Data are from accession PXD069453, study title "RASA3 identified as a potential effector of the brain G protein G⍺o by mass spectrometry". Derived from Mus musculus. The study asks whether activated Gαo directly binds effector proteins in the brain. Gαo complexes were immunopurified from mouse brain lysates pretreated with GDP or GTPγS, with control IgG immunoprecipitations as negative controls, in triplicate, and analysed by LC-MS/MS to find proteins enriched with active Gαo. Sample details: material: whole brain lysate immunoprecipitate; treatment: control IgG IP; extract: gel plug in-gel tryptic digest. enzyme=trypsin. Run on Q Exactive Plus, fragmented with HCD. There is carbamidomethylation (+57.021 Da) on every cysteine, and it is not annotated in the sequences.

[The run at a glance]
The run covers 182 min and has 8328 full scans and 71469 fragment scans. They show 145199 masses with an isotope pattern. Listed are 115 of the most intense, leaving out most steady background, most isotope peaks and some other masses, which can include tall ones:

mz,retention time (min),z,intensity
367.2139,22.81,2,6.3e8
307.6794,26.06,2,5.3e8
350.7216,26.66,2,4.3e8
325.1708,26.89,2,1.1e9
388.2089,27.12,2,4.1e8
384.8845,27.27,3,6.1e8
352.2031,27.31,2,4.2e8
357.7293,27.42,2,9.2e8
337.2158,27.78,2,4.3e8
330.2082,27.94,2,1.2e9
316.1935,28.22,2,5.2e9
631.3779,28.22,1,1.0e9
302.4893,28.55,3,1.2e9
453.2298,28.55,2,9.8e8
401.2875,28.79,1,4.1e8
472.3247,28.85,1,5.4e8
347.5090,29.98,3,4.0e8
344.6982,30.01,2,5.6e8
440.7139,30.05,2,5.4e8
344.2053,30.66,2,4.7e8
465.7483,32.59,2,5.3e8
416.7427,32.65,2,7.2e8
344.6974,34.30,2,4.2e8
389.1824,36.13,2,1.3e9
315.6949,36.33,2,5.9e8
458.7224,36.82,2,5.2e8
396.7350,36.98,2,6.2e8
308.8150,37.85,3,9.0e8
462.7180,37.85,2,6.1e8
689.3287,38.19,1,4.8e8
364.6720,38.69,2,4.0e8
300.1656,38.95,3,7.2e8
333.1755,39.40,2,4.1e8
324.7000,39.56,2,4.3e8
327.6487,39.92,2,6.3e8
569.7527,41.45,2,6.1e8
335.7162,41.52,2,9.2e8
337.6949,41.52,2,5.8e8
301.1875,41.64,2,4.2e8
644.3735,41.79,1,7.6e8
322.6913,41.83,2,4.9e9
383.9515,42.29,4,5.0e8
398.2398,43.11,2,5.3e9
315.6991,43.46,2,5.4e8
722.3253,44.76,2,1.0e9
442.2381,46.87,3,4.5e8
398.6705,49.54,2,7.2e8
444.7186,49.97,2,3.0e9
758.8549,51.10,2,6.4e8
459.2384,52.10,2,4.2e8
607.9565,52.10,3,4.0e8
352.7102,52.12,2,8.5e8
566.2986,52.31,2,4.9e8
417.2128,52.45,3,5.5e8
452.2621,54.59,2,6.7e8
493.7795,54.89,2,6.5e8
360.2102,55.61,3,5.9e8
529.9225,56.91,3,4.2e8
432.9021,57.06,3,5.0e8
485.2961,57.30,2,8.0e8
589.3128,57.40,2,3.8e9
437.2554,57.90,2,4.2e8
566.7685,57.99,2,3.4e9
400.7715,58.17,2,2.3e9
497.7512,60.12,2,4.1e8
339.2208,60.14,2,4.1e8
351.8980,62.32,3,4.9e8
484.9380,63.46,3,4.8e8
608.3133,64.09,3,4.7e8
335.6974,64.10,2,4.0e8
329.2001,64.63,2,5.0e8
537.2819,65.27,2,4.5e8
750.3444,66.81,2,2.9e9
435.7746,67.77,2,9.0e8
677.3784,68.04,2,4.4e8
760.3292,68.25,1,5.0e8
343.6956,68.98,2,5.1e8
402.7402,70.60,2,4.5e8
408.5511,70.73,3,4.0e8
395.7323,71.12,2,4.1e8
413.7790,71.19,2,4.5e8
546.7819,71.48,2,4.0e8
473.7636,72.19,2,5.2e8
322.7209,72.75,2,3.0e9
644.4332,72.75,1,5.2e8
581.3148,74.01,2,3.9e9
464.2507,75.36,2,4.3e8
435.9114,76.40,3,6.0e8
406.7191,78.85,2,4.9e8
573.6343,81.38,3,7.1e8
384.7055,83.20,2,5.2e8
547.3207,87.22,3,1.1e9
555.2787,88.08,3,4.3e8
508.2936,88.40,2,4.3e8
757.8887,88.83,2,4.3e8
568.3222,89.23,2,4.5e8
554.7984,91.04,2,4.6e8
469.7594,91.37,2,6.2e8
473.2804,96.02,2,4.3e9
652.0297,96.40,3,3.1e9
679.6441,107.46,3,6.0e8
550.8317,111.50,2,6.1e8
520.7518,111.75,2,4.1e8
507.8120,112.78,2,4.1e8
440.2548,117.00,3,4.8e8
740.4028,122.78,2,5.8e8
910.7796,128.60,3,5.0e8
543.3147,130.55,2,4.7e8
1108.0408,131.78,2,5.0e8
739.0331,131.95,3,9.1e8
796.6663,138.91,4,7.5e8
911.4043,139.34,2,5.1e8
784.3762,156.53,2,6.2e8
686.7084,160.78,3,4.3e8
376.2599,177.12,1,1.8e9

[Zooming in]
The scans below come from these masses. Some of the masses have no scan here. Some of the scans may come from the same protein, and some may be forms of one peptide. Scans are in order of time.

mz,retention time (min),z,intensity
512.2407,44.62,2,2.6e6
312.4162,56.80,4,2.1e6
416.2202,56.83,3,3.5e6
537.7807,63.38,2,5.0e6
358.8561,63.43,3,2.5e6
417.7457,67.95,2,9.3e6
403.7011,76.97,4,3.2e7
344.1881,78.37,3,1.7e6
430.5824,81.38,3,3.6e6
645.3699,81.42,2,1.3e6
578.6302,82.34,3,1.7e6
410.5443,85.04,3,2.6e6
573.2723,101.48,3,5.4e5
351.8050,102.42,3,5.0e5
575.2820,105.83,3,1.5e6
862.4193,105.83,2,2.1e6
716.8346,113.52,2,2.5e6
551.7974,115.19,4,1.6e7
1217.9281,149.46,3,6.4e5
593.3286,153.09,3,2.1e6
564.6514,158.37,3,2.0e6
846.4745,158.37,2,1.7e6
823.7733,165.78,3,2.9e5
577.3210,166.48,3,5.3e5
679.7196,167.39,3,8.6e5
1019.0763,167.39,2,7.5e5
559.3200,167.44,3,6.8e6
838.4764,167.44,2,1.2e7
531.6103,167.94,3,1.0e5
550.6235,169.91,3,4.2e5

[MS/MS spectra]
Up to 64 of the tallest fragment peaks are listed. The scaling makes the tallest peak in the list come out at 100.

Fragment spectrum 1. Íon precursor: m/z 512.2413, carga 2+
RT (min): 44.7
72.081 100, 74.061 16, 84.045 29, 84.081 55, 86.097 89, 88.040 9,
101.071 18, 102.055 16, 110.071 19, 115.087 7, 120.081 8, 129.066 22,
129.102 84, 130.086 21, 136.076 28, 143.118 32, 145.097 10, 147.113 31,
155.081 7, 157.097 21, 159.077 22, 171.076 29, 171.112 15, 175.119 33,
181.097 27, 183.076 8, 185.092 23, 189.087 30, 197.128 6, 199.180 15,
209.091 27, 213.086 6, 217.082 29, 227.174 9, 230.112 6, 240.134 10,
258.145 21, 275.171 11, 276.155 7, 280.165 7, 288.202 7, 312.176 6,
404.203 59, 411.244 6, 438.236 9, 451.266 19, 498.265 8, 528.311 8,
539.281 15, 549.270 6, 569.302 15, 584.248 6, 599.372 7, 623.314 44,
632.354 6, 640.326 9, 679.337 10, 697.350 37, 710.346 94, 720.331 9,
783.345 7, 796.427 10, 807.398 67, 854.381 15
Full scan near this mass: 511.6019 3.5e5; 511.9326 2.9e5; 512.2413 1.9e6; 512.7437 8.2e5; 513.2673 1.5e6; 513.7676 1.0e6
Annotation:
ion	m/z
y1 +R	175.119
y2 +I	288.202
y3 +Y	451.266
y5 +GD	623.314
y6 +S	710.346
y7 +P	807.398
y7^2+	404.203
b2 +TD	217.082
y4-NH3	549.270
a1	74.061
a2	189.087
L/I immonium	86.097
D immonium	88.040
Y immonium	136.076
Sequence: TDPSGDYIR
Probability correct: 99%

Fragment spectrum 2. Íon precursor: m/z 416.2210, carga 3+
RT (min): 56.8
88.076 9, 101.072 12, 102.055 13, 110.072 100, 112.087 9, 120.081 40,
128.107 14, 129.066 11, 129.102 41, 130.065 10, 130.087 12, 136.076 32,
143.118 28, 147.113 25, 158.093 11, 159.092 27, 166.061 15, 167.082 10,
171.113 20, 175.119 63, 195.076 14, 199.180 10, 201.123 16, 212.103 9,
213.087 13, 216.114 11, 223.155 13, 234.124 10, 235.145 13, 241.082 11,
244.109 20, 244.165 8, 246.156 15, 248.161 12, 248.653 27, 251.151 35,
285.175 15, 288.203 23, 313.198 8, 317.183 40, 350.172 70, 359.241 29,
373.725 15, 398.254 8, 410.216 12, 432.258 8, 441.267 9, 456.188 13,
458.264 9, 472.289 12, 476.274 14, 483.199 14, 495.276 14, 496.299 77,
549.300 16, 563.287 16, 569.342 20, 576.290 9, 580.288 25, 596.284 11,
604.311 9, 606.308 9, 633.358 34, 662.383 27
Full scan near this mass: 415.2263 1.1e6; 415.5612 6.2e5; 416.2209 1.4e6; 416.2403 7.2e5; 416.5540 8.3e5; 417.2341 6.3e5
Annotation:
ion	m/z
y1 +R	175.119
y2 +A	246.156
y3 +L	359.241
y4 +H	496.299
y4^2+	248.653
y5 +H	633.358
y5^2+	317.183
y6^2+ +I	373.725
y8^2+ +GW	495.276
y1-NH3	158.093
b2-NH3	241.082
b4-H2O	483.199
b5-H2O	596.284
a1	101.072
p-H2O^3+	410.216
E immonium	102.055
H immonium	110.072
R-NH3 immonium	112.087
W immonium	159.092
Sequence: QEGWIHHLAR
Probability correct: 99%

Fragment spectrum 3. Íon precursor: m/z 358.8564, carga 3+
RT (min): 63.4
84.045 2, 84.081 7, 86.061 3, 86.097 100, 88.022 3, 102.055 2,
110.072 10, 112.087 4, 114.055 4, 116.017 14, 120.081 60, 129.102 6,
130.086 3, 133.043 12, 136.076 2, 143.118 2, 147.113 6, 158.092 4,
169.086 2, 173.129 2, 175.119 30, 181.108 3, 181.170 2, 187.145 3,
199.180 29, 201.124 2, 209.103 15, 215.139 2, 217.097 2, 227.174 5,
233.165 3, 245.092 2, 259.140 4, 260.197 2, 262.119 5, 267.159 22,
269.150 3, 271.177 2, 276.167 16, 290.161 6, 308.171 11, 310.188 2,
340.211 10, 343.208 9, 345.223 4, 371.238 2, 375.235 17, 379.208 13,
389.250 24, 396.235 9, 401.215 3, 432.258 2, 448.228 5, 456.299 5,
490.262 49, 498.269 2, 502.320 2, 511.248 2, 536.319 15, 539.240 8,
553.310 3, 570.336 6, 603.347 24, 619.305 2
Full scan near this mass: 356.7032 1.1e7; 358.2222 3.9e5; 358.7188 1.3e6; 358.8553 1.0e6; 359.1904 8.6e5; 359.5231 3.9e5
Annotation:
ion	m/z
y1 +R	175.119
y2 +T	276.167
y3 +L	389.250
y4 +F	536.319
b2 +HA	209.103
b3 +V	308.171
b4 +A	379.208
b5 +C	539.240
y1-NH3	158.092
y2-NH3	259.140
y3-H2O	371.238
b3-H2O	290.161
a2	181.108
a5	511.248
internal LT-CO	187.145
internal LT	215.139
L/I immonium	86.097
H immonium	110.072
R-NH3 immonium	112.087
F immonium	120.081
C(cam) immonium	133.043
Sequence: HAVACFLTR
Probability correct: 99%

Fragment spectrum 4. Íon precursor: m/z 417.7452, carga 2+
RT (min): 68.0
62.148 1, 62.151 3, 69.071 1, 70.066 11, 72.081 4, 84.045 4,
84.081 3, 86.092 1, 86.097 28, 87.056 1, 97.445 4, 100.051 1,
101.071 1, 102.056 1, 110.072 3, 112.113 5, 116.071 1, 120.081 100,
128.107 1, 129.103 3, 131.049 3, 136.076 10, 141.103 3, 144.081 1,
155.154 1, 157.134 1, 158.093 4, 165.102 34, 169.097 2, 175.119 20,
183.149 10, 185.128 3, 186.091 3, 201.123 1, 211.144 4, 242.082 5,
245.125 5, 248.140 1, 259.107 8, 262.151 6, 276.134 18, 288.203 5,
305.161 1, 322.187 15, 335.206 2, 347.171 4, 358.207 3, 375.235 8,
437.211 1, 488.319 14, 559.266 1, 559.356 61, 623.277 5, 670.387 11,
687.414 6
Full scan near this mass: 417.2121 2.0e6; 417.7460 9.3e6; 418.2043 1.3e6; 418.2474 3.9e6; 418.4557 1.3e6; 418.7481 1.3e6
Annotation:
ion	m/z
y1 +R	175.119
y2 +S	262.151
y3 +I	375.235
y4 +L	488.319
y5 +A	559.356
y6 +Q	687.414
b2 +FQ	276.134
b3 +A	347.171
y1-NH3	158.093
y2-NH3	245.125
y3-NH3	358.207
y6-NH3	670.387
y6-H2O^2+	335.206
b2-NH3	259.107
a2	248.140
internal AL-CO	157.134
internal AL	185.128
internal IS	201.123
Q-NH3 immonium	84.045
L/I immonium	86.097
Q immonium	101.071
F immonium	120.081
Sequence: FQALISR
Probability correct: 99%

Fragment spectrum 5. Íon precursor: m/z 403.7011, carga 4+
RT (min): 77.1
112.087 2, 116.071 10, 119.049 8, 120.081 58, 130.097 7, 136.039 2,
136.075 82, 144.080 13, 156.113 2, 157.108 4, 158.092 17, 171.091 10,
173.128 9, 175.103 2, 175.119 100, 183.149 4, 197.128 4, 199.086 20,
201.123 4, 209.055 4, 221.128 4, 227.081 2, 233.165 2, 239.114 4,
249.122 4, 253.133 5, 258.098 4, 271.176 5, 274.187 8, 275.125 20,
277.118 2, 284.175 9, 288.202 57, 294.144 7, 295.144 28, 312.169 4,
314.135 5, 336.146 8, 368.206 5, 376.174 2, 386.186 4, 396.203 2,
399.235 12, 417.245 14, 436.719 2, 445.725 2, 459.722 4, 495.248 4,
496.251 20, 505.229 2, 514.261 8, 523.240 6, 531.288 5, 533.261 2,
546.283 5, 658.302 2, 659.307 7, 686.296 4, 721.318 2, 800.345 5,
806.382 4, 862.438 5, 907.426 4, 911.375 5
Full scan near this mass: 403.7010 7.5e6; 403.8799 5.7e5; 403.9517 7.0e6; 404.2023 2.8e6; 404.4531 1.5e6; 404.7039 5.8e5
Annotation: none
Sequence: no reliable match

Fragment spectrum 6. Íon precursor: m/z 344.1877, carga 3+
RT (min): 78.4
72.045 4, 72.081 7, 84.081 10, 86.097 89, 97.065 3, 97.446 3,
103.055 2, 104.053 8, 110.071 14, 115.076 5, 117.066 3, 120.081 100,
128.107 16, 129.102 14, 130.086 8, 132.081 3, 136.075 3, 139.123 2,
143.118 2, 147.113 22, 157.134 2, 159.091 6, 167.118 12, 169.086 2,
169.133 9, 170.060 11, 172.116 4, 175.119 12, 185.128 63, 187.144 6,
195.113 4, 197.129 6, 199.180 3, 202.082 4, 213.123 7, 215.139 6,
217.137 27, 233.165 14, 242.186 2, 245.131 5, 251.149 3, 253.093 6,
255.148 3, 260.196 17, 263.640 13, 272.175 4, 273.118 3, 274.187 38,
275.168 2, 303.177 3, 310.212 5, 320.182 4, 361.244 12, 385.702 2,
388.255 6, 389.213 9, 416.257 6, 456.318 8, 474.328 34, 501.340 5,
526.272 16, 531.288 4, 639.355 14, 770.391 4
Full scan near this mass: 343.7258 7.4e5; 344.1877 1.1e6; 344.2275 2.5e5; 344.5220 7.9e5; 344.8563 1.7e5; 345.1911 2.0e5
Annotation:
ion	m/z
y1 +R	175.119
y2 +V	274.187
y3 +D	389.213
y3^2+	195.113
y4 +H	526.272
y4^2+	263.640
y5 +L	639.355
y5^2+	320.182
y6 +M	770.391
y6^2+	385.702
a2	233.165
internal IM-CO	217.137
internal IM	245.131
internal LH	251.149
internal HD	253.093
V immonium	72.081
L/I immonium	86.097
M immonium	104.053
H immonium	110.071
F immonium	120.081
Sequence: FIMLHDVR
Probability correct: 99%

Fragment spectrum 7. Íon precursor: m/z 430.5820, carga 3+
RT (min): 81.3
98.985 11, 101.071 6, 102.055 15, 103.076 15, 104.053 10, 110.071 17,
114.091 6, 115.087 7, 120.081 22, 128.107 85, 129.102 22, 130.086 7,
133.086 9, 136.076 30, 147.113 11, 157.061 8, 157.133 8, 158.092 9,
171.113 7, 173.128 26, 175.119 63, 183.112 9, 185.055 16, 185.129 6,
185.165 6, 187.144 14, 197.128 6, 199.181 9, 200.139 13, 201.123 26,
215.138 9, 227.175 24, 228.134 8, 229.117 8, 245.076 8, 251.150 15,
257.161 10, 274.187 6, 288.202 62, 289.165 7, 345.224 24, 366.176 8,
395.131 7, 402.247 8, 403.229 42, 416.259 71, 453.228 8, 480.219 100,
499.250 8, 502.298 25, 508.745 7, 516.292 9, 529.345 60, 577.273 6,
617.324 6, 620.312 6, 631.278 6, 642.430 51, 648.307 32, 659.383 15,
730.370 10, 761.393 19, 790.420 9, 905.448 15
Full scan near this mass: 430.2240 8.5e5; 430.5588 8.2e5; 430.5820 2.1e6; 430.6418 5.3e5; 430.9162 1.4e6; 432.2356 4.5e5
Annotation:
ion	m/z
y1 +R	175.119
y2 +V	274.187
y3 +A	345.224
y4 +A	416.259
y5 +L	529.345
y6 +L	642.430
b2 +LH	251.150
b3 +D	366.176
b4 +N	480.219
b5 +P	577.273
b6 +A	648.307
b7 +L	761.393
y1-NH3	158.092
y2-NH3	257.161
b6-NH3	631.278
a6	620.312
internal AL-CO	157.133
internal AV	171.113
internal AL	185.129
internal LL-CO	199.181
internal LL	227.175
H immonium	110.071
Sequence: LHDNPALLAAVR
Probability correct: 99%

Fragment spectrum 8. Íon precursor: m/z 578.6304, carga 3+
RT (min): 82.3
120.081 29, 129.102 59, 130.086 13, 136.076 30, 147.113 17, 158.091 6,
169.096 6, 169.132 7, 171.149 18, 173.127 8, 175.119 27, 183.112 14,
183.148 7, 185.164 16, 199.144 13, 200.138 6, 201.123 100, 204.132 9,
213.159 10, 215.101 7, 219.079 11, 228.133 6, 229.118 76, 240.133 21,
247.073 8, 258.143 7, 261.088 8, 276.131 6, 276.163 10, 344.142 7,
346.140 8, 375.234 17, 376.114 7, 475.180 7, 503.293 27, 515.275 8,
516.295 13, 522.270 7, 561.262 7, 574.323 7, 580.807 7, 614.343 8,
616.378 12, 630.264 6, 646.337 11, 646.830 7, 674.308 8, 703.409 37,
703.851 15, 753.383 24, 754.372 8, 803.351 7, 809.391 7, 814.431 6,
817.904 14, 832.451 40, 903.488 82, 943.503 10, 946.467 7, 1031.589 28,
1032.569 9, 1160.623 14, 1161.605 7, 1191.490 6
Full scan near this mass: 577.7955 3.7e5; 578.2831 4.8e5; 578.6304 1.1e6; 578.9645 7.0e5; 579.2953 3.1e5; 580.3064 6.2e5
Annotation:
ion	m/z
y1 +R	175.119
y2 +T	276.163
y3 +V	375.234
y4 +Q	503.293
y5 +L	616.378
y6 +S	703.409
y7 +E	832.451
y8 +A	903.488
y9 +K	1031.589
y9^2+	516.295
y10 +E	1160.623
y11^2+ +M	646.337
y12^2+ +D	703.851
y13^2+ +V	753.383
y14^2+ +E	817.904
b2 +VE	229.118
y1-NH3	158.091
y14-NH3^2+	809.391
a2	201.123
internal KA	200.138
internal VD	215.101
internal DM-CO	219.079
internal QV	228.133
internal EK-H2O	240.133
internal DM	247.073
internal EK	258.143
internal ME	261.088
internal EVD	344.142
internal VDM	346.140
internal DME	376.114
Sequence: VEVDMEKAESLQVTR
Probability correct: 99%

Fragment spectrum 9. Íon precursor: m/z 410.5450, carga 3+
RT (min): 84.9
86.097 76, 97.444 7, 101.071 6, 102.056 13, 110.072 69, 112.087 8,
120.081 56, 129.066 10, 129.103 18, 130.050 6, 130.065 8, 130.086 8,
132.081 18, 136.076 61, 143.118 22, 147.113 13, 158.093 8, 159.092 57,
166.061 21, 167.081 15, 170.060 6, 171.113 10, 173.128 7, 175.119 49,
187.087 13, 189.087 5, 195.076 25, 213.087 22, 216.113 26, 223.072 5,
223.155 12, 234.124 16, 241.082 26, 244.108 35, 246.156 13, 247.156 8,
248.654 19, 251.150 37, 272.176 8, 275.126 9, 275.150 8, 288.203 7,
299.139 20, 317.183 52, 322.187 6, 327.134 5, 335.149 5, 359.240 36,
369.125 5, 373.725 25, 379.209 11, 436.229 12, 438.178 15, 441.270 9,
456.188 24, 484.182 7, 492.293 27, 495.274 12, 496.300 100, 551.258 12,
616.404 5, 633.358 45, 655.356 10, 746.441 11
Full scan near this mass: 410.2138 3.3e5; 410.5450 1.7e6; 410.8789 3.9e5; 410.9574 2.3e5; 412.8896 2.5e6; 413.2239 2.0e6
Against scan 2, the neutral mass is about 17.03 Da lighter. Shared peaks include scan 2's y2, y3, y4, y4^2+, y5, y5^2+, y6^2+ and y8^2+.
Annotation:
ion	m/z
y1 +R	175.119
y2 +A	246.156
y3 +L	359.240
y4 +H	496.300
y4^2+	248.654
y5 +H	633.358
y5^2+	317.183
y6 +I	746.441
y6^2+	373.725
y8^2+ +GW	495.274
b2 +[-17.0265]-QE	241.082
b4 +GW	484.182
y1-NH3	158.093
b2-H2O	223.072
a2	213.087
a4	456.188
internal GW-CO	216.113
internal IH-CO	223.155
internal GW	244.108
internal IH	251.150
internal HH	275.126
internal HLA	322.187
L/I immonium	86.097
Q immonium	101.071
E immonium	102.056
H immonium	110.072
R-NH3 immonium	112.087
W immonium	159.092
Sequence: [-17.0265]-QEGWIHHLAR
Probability correct: 99%

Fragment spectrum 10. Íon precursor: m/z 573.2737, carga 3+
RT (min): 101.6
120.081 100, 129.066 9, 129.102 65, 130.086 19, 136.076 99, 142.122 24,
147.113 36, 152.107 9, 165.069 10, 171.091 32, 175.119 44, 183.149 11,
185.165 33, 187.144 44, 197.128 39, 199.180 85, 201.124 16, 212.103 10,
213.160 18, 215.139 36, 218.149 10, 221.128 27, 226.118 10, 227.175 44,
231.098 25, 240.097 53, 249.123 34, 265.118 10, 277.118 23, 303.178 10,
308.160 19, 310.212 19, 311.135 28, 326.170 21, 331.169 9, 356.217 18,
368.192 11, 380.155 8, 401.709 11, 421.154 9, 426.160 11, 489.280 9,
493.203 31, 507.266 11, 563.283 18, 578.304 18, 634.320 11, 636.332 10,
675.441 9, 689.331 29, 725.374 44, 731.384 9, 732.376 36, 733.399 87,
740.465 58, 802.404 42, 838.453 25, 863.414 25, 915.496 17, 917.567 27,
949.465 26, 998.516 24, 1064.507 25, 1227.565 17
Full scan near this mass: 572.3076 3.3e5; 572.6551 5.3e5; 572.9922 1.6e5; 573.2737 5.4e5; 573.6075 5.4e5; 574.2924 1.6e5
Annotation:
ion	m/z
y1 +R	175.119
y4 +GKE	489.280
y6 +PF	733.399
y9 +DSE	1064.507
y10 +Y	1227.565
b2 +LT	215.139
b2-H2O	197.128
a2	187.144
F immonium	120.081
Y immonium	136.076
Sequence: LTFEYDSEPFGKER
Probability correct: 99%

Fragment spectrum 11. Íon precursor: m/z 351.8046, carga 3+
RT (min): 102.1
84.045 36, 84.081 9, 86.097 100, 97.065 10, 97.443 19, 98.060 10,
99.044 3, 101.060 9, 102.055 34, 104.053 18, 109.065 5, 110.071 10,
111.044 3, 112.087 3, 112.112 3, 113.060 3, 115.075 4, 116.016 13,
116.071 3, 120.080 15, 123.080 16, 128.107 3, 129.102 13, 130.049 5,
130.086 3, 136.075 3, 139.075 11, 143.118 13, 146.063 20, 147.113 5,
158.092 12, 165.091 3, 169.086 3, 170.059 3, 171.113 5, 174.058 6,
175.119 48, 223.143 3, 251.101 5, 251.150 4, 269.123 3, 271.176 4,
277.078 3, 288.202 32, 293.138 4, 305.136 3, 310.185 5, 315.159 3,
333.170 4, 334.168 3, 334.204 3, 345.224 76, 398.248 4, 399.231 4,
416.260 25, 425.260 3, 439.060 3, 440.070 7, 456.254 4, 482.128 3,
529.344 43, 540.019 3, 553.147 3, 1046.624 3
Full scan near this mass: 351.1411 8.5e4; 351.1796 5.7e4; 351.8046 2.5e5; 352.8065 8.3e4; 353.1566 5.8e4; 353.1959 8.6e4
Annotation: none
Sequence: no reliable match

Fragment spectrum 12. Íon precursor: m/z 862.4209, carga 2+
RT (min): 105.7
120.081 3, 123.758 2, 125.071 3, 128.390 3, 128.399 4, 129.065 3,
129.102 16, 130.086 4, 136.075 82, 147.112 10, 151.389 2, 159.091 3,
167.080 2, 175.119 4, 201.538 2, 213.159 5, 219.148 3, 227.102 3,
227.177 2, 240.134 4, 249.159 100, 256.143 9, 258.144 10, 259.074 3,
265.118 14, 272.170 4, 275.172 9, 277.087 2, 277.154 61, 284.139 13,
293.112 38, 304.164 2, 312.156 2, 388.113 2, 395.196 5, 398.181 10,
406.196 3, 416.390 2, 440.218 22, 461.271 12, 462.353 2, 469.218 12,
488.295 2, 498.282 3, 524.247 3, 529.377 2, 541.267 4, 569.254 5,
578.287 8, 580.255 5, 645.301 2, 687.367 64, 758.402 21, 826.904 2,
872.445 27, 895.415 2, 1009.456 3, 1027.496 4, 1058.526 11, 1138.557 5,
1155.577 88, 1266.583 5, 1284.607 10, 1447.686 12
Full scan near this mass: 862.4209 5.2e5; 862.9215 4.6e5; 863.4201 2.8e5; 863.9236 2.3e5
Annotation:
ion	m/z
y1 +K	147.112
y2 +Q	275.172
y4 +SV	461.271
y6 +PE	687.367
y7 +A	758.402
y8 +N	872.445
y9 +W	1058.526
y10 +P	1155.577
y10^2+	578.287
y11 +E	1284.607
y12 +Y	1447.686
b2 +YI	277.154
b3 +Y	440.218
b4 +E	569.254
y1-H2O	129.102
y1-NH3	130.086
y2-NH3	258.144
y10-NH3	1138.557
a2	249.159
a4	541.267
internal EP	227.102
internal PW-CO	256.143
internal YE-CO	265.118
internal PW	284.139
internal YE	293.112
internal PWN	398.181
internal IYE	406.196
internal PWNA	469.218
Y immonium	136.075
W immonium	159.091
Sequence: YIYEPWNAPESVQK
Probability correct: 99%

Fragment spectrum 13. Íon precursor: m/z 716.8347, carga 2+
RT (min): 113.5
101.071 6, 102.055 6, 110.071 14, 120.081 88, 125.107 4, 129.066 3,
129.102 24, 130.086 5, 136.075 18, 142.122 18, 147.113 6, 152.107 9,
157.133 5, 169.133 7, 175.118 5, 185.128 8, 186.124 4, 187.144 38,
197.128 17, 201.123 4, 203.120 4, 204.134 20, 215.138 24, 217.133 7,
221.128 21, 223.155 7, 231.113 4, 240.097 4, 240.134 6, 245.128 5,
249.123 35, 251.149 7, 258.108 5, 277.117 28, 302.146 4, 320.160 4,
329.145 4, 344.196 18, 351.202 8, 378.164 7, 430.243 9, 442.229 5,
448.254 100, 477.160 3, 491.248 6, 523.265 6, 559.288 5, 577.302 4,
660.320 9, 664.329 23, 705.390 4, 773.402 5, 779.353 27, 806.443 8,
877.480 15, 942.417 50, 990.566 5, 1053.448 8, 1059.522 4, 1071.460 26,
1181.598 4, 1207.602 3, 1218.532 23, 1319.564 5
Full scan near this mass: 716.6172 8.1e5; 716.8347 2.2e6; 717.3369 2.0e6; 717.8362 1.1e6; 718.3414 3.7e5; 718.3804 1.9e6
Against scan 10, this peptide measures about 285.14 Da lighter. The peaks in common include scan 10's b2. Shifted by that mass: scan 10's y4 to 204.134 (y2 here), y6 to 448.254 (y4 here), y9 to 779.353 (y7 here), y10 to 942.417 (y8 here).
Annotation:
ion	m/z
y1 +K	147.113
y2 +G	204.134
y3 +F	351.202
y4 +P	448.254
y5 +E	577.302
y6 +S	664.329
y7 +D	779.353
y8 +Y	942.417
y9 +E	1071.460
y10 +F	1218.532
y11 +T	1319.564
b2 +LT	215.138
b4 +FE	491.248
y1-H2O	129.102
y1-NH3	130.086
y2-H2O	186.124
y4-H2O	430.243
y5-H2O	559.288
y9-H2O	1053.448
b2-H2O	197.128
b3-H2O	344.196
a2	187.144
internal PF-CO	217.133
internal TF-CO	221.128
internal TF-H2O	231.113
internal PF	245.128
internal TF	249.123
internal FE	277.117
internal PFG	302.146
internal TFE	378.164
E immonium	102.055
F immonium	120.081
Y immonium	136.075
Sequence: LTFEYDSEPFGK
Probability correct: 99%

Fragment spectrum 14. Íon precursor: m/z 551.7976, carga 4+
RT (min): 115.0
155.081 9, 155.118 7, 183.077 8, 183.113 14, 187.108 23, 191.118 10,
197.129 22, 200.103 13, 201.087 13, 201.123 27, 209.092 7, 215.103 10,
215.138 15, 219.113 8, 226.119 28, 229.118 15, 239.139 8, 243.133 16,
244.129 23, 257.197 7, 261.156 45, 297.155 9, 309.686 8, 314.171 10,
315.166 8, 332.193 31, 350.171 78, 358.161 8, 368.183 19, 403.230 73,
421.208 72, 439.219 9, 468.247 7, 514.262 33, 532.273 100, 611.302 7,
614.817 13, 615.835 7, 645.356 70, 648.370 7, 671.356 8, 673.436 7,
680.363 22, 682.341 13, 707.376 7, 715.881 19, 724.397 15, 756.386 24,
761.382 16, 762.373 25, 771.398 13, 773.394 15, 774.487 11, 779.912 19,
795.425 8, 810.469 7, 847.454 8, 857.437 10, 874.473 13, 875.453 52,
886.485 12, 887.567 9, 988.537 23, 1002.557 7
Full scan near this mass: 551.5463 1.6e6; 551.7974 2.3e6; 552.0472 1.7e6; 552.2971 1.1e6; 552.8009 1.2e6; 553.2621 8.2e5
Annotation:
ion	m/z
y3 +DIR	403.230
y4 +E	532.273
y5 +L	645.356
b2 +IS	201.123
y4-H2O	514.262
y6-NH3	756.386
y13-H2O^2+	779.912
b2-H2O	183.113
internal LED	358.161
Sequence: ISLDTPDFTDIVLQLEDIR isolated at M+1
Probability correct: 90%

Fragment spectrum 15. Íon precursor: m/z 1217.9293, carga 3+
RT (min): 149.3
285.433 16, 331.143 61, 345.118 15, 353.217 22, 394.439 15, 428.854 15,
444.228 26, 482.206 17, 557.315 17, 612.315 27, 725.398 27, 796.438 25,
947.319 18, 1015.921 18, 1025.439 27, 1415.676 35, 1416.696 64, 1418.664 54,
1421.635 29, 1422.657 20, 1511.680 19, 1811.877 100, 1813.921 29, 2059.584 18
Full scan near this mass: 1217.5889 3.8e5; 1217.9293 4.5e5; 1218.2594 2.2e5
Annotation:
ion	m/z
y15	1415.676
y19	1811.877
y28^2+	1418.664
b3 +GLC	331.143
b4 +L	444.228
b5 +L	557.315
b8-H2O	796.438
Sequence: GLCLLASVPSCVEDLSHPVAEPGSSQAGSISNTGPR isolated at M+2
Probability correct: 60%

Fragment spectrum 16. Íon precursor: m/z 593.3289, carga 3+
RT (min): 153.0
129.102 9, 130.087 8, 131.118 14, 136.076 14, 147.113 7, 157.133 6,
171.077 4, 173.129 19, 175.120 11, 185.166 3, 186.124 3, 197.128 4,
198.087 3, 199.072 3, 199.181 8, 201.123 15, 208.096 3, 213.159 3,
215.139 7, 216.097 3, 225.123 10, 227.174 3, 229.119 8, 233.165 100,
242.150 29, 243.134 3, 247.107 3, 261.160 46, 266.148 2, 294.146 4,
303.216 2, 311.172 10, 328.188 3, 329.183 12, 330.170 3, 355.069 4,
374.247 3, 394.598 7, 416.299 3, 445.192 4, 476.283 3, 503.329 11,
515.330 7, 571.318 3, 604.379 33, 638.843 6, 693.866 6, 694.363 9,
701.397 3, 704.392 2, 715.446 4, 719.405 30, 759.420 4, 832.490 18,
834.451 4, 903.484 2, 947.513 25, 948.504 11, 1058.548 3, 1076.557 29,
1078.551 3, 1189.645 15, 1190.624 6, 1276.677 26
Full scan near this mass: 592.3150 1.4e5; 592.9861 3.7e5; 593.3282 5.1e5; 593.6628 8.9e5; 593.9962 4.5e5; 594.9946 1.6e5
Annotation:
ion	m/z
y1 +K	147.113
y2 +R	303.216
y3 +L	416.299
y4 +S	503.329
y5 +T	604.379
y6 +D	719.405
y7 +L	832.490
y8 +D	947.513
y9 +E	1076.557
y10 +L	1189.645
y11 +S	1276.677
y11^2+	638.843
y13^2+ +LQ	759.420
b2 +FL	261.160
b3 +L	374.247
y1-H2O	129.102
y1-NH3	130.087
y6-H2O	701.397
y9-H2O	1058.548
y12-H2O^2+	693.866
y12-NH3^2+	694.363
a2	233.165
internal SL-CO	173.129
internal QS-H2O	198.087
internal LL-CO	199.181
internal SL	201.123
internal LE-CO	215.139
internal QS	216.097
internal LE-H2O	225.123
internal LL	227.174
internal DL	229.119
internal LQ	242.150
internal LE	243.134
internal LQS-H2O	311.172
internal LQS	329.183
internal SLED	445.192
Sequence: FLLQSLEDLDTSLRK
Probability correct: 99%

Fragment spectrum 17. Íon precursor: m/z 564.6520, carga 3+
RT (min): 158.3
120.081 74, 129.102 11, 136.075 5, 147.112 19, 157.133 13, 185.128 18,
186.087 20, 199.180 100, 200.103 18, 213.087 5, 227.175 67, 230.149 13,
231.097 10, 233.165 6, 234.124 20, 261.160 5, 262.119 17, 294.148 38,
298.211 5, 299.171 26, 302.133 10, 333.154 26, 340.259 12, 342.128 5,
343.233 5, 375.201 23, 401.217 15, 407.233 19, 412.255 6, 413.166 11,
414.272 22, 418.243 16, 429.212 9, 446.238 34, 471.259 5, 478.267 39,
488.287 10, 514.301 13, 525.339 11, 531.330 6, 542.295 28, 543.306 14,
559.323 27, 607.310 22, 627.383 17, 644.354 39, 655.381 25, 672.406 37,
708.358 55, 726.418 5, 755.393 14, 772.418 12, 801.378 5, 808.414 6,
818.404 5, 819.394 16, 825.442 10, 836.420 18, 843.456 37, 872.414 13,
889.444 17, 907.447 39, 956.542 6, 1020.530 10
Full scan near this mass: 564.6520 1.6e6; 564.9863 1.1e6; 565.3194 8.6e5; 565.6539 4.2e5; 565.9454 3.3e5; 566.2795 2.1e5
Annotation:
ion	m/z
y1 +K	147.112
y2 +M[+15.9949]	294.148
y3 +L	407.233
y4 +A	478.267
y5 +E	607.310
y6 +T	708.358
y7 +Q	836.420
y8 +A	907.447
y9 +L	1020.530
b2 +IL	227.175
b3 +L	340.259
b5 +AN	525.339
b6 +F	672.406
y1-H2O	129.102
y2-CH4SO	230.149
y3-CH4SO	343.233
y4-CH4SO	414.272
y7-CH4SO	772.418
y7-H2O	818.404
y7-NH3	819.394
y8-CH4SO	843.456
y8-H2O	889.444
y9-CH4SO	956.542
b6-NH3	655.381
a2	199.180
internal LA-CO	157.133
internal LA	185.128
internal AN	186.087
internal AQ	200.103
internal TE-H2O	213.087
internal TE	231.097
internal FL-CO	233.165
internal NF-CO	234.124
internal FL	261.160
internal NF	262.119
internal LLA	298.211
internal LAN	299.171
internal TEA	302.133
internal ANF	333.154
internal NFL	375.201
internal LLAN	412.255
internal LANF	446.238
F immonium	120.081
Sequence: ILLANFLAQTEALM[+15.9949]K
Probability correct: 99%

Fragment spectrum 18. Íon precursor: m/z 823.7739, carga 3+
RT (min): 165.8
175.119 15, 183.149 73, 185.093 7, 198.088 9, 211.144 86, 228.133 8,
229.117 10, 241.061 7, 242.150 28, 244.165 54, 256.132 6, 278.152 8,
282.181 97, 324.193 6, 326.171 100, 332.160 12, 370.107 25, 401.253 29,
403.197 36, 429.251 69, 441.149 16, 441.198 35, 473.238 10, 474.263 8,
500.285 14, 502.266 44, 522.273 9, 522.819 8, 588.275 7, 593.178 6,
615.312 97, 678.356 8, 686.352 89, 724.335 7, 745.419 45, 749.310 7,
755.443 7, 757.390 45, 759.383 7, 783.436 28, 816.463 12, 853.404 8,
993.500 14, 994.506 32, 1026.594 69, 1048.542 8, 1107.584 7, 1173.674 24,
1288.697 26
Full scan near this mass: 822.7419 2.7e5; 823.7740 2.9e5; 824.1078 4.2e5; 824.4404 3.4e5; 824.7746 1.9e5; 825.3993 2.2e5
Annotation:
ion	m/z
y2 +PK	244.165
y7	745.419
y8 +A	816.463
y10 +PL	1026.594
y11 +F	1173.674
y12 +D	1288.697
b2 +[+26.0157]-IA	211.144
b3 +A	282.181
b4 +F	429.251
b5 +A	500.285
b6 +D	615.312
b7 +A	686.352
b8 +A	757.390
a2	183.149
a4	401.253
internal ID	229.117
internal AAV	242.150
internal DPI	326.171
internal PAY	332.160
internal APAY	403.197
internal DPID	441.198
internal PIDF	473.238
internal PAYAV	502.266
Sequence: [+26.0157]-IAAFADAAVDPIDFPLAPAYAVPK
Probability correct: 90%

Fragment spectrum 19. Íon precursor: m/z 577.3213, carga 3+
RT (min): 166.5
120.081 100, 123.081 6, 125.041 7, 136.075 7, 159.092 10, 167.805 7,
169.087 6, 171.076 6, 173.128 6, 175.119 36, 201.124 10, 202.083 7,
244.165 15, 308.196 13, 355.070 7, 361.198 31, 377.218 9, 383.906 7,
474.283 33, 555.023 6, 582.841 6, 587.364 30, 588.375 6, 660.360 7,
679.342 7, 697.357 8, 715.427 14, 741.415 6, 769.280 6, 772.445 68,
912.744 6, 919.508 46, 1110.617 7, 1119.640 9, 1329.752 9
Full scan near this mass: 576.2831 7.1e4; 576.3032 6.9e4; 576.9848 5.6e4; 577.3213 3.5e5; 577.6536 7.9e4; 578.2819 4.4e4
Annotation:
ion	m/z
y1 +R	175.119
y2 +W	361.198
y3 +L	474.283
y4 +L	587.364
y5 +Q	715.427
y6 +G	772.445
y7 +F	919.508
y9 +SL	1119.640
y11 +PL	1329.752
b2 +NS	202.083
b7	697.357
b7-H2O	679.342
internal LS-CO	173.128
internal LS	201.124
internal PPL	308.196
F immonium	120.081
W immonium	159.092
Sequence: NSTPPLSLFGQLLWR isolated at M+1
Probability correct: 99%

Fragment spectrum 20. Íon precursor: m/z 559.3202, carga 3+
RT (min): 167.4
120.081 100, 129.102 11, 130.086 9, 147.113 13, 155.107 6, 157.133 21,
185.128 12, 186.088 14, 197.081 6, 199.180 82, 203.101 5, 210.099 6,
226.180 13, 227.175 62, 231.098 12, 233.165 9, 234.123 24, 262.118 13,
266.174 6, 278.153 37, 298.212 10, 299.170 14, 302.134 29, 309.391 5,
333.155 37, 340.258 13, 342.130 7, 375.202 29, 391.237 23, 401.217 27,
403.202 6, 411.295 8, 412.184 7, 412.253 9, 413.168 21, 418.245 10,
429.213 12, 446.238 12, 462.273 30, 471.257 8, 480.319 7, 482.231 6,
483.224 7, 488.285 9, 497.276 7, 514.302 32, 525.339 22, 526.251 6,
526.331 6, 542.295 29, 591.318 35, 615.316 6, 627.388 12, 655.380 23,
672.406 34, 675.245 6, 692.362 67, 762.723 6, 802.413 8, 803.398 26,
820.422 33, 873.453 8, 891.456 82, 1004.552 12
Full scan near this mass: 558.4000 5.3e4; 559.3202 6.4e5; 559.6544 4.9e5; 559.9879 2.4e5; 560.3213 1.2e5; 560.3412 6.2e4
Relative to scan 17, the neutral mass is about 16.00 Da lighter. The peaks in common include scan 17's b2, b3, b5, b6 and y1. Shifted by that mass: that scan's y2 to 278.153, y3 to 391.237, y4 to 462.273, y5 to 591.318, y6 to 692.362.
Annotation:
ion	m/z
y1 +K	147.113
y2 +M	278.153
y3 +L	391.237
y4 +A	462.273
y5 +E	591.318
y6 +T	692.362
y7 +Q	820.422
y8 +A	891.456
y8^2+	446.238
y9 +L	1004.552
b2 +IL	227.175
b3 +L	340.258
b4 +A	411.295
b5 +N	525.339
b6 +F	672.406
y1-H2O	129.102
y1-NH3	130.086
y7-H2O	802.413
y7-NH3	803.398
y8-H2O	873.453
b6-NH3	655.380
a2	199.180
internal LA-CO	157.133
internal LA	185.128
internal AN	186.088
internal TE-CO	203.101
internal TE	231.098
internal NF-CO	234.123
internal NF	262.118
internal LLA	298.212
internal LAN	299.170
internal TEA	302.134
internal ANF	333.155
internal NFL	375.202
internal LLAN	412.253
F immonium	120.081
Sequence: ILLANFLAQTEALMK
Probability correct: 99%

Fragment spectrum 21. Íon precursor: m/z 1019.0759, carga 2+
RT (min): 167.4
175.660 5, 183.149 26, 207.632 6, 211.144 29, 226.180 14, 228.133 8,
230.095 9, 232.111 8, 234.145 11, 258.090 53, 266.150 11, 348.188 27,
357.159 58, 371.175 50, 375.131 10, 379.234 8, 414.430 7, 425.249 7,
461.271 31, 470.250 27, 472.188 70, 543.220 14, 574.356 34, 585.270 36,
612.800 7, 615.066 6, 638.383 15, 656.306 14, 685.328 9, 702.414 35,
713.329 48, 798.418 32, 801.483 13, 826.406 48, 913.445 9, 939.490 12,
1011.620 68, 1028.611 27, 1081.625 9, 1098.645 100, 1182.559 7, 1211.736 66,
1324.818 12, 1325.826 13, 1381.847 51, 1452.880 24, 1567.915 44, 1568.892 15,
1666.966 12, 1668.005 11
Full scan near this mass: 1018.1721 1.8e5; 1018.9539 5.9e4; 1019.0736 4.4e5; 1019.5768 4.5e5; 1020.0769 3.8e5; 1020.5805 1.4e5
Annotation:
ion	m/z
y2 +SK	234.145
y3 +N	348.188
y4 +L	461.271
y5 +L	574.356
y6 +Q	702.414
y7 +V	801.483
y9 +PL	1011.620
y10 +S	1098.645
y11 +I	1211.736
y12 +L	1324.818
y13 +G	1381.847
y14 +A	1452.880
y15 +D	1567.915
y16 +V	1666.966
b2 +IP	211.144
b3 +C	371.175
b5 +VD	585.270
b6 +A	656.306
b7 +G	713.329
b8 +L	826.406
b9 +I	939.490
y10-NH3	1081.625
a2	183.149
a8	798.418
internal VQ	228.133
internal PC-CO	230.095
internal PC	258.090
internal PCV	357.159
internal CVD	375.131
internal PCVD	472.188
internal PCVDA	543.220
y12 13C	1325.826
Sequence: IPCVDAGLISPLVQLLNSK
Probability correct: 99%

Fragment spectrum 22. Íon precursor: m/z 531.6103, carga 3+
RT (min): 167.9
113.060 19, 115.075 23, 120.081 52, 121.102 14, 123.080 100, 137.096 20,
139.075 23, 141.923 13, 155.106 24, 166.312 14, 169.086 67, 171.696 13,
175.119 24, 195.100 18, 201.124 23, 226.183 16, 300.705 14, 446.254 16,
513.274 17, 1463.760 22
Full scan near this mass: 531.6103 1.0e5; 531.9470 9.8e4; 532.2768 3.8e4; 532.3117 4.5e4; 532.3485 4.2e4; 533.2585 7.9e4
Annotation: none
Sequence: no confident match

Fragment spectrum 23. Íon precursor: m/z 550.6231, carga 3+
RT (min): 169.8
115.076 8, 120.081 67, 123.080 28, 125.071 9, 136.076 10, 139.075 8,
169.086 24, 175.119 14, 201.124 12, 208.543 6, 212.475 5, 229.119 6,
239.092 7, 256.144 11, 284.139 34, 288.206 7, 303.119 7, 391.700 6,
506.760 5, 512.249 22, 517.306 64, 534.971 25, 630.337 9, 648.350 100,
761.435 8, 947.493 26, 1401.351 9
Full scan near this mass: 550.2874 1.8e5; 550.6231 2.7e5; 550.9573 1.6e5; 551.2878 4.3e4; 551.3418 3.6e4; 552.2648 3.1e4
Annotation:
ion	m/z
y1 +R	175.119
y2 +L	288.206
y4 +TQ	517.306
y5 +M	648.350
y6 +I	761.435
y8 +DA	947.493
y5-H2O	630.337
internal ID-CO	201.124
internal ID	229.119
internal PW-CO	256.144
internal PW	284.139
internal PWID	512.249
F immonium	120.081
Sequence: TGFPWIDAIMTQLR isolated at M+1
Probability correct: 90%

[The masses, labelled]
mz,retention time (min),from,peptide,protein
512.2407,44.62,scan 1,TDPSGDYIR,Cry2
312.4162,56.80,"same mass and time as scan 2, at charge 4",QEGWIHHLAR,Cry2 (or a close relative)
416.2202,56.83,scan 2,QEGWIHHLAR,Cry2 (or a close relative)
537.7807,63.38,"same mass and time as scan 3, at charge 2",HAVACFLTR,Cry2 (or a close relative)
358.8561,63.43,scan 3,HAVACFLTR,Cry2 (or a close relative)
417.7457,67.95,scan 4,FQALISR,Cry2
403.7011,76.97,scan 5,unlabelled,-
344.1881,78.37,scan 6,FIMLHDVR,Trappc2
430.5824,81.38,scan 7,LHDNPALLAAVR,Cry2
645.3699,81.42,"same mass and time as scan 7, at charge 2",LHDNPALLAAVR,Cry2
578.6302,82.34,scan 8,VEVDMEKAESLQVTR,Nsf
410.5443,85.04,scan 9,[-17.0265]-QEGWIHHLAR,Cry2 (or a close relative)
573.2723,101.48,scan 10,LTFEYDSEPFGKER,Cry2
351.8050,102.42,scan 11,unlabelled,-
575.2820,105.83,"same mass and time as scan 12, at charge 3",YIYEPWNAPESVQK,Cry2
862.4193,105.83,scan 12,YIYEPWNAPESVQK,Cry2
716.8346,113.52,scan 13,LTFEYDSEPFGK,Cry2
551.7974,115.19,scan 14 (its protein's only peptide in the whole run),ISLDTPDFTDIVLQLEDIR isolated at M+1,Lrp6 (rests on one peptide)
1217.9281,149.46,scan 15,GLCLLASVPSCVEDLSHPVAEPGSSQAGSISNTGPR isolated at M+2 (uncertain),"Cry2, if the peptide is right"
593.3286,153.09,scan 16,FLLQSLEDLDTSLRK,Cry2
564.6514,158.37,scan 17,ILLANFLAQTEALM[+15.9949]K,Gpi
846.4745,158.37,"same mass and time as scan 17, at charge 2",ILLANFLAQTEALM[+15.9949]K,Gpi
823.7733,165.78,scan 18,[+26.0157]-IAAFADAAVDPIDFPLAPAYAVPK,Acat1
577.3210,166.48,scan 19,NSTPPLSLFGQLLWR isolated at M+1,Cry2
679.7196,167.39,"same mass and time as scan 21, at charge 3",IPCVDAGLISPLVQLLNSK,Rap1gds1
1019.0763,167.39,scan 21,IPCVDAGLISPLVQLLNSK,Rap1gds1
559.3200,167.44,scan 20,ILLANFLAQTEALMK,Gpi
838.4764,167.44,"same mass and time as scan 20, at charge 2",ILLANFLAQTEALMK,Gpi
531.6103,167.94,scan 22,unlabelled,-
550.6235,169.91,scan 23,TGFPWIDAIMTQLR isolated at M+1,Cry2 (or a close relative)

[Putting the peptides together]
- Scans 1, 2, 3, 4, 7, 9, 10, 12, 13, 16, 19 and 23: 11 peptides of Cryptochrome-2 (Cry2, Q9R194). These scans cover residues 33-44, 72-86, 114-127, 171-177, 297-311, 353-385, 440-448 and 461-474 of its 592 residues. 3 of the peptides could also come from a close relative. Scan 15 may belong here too.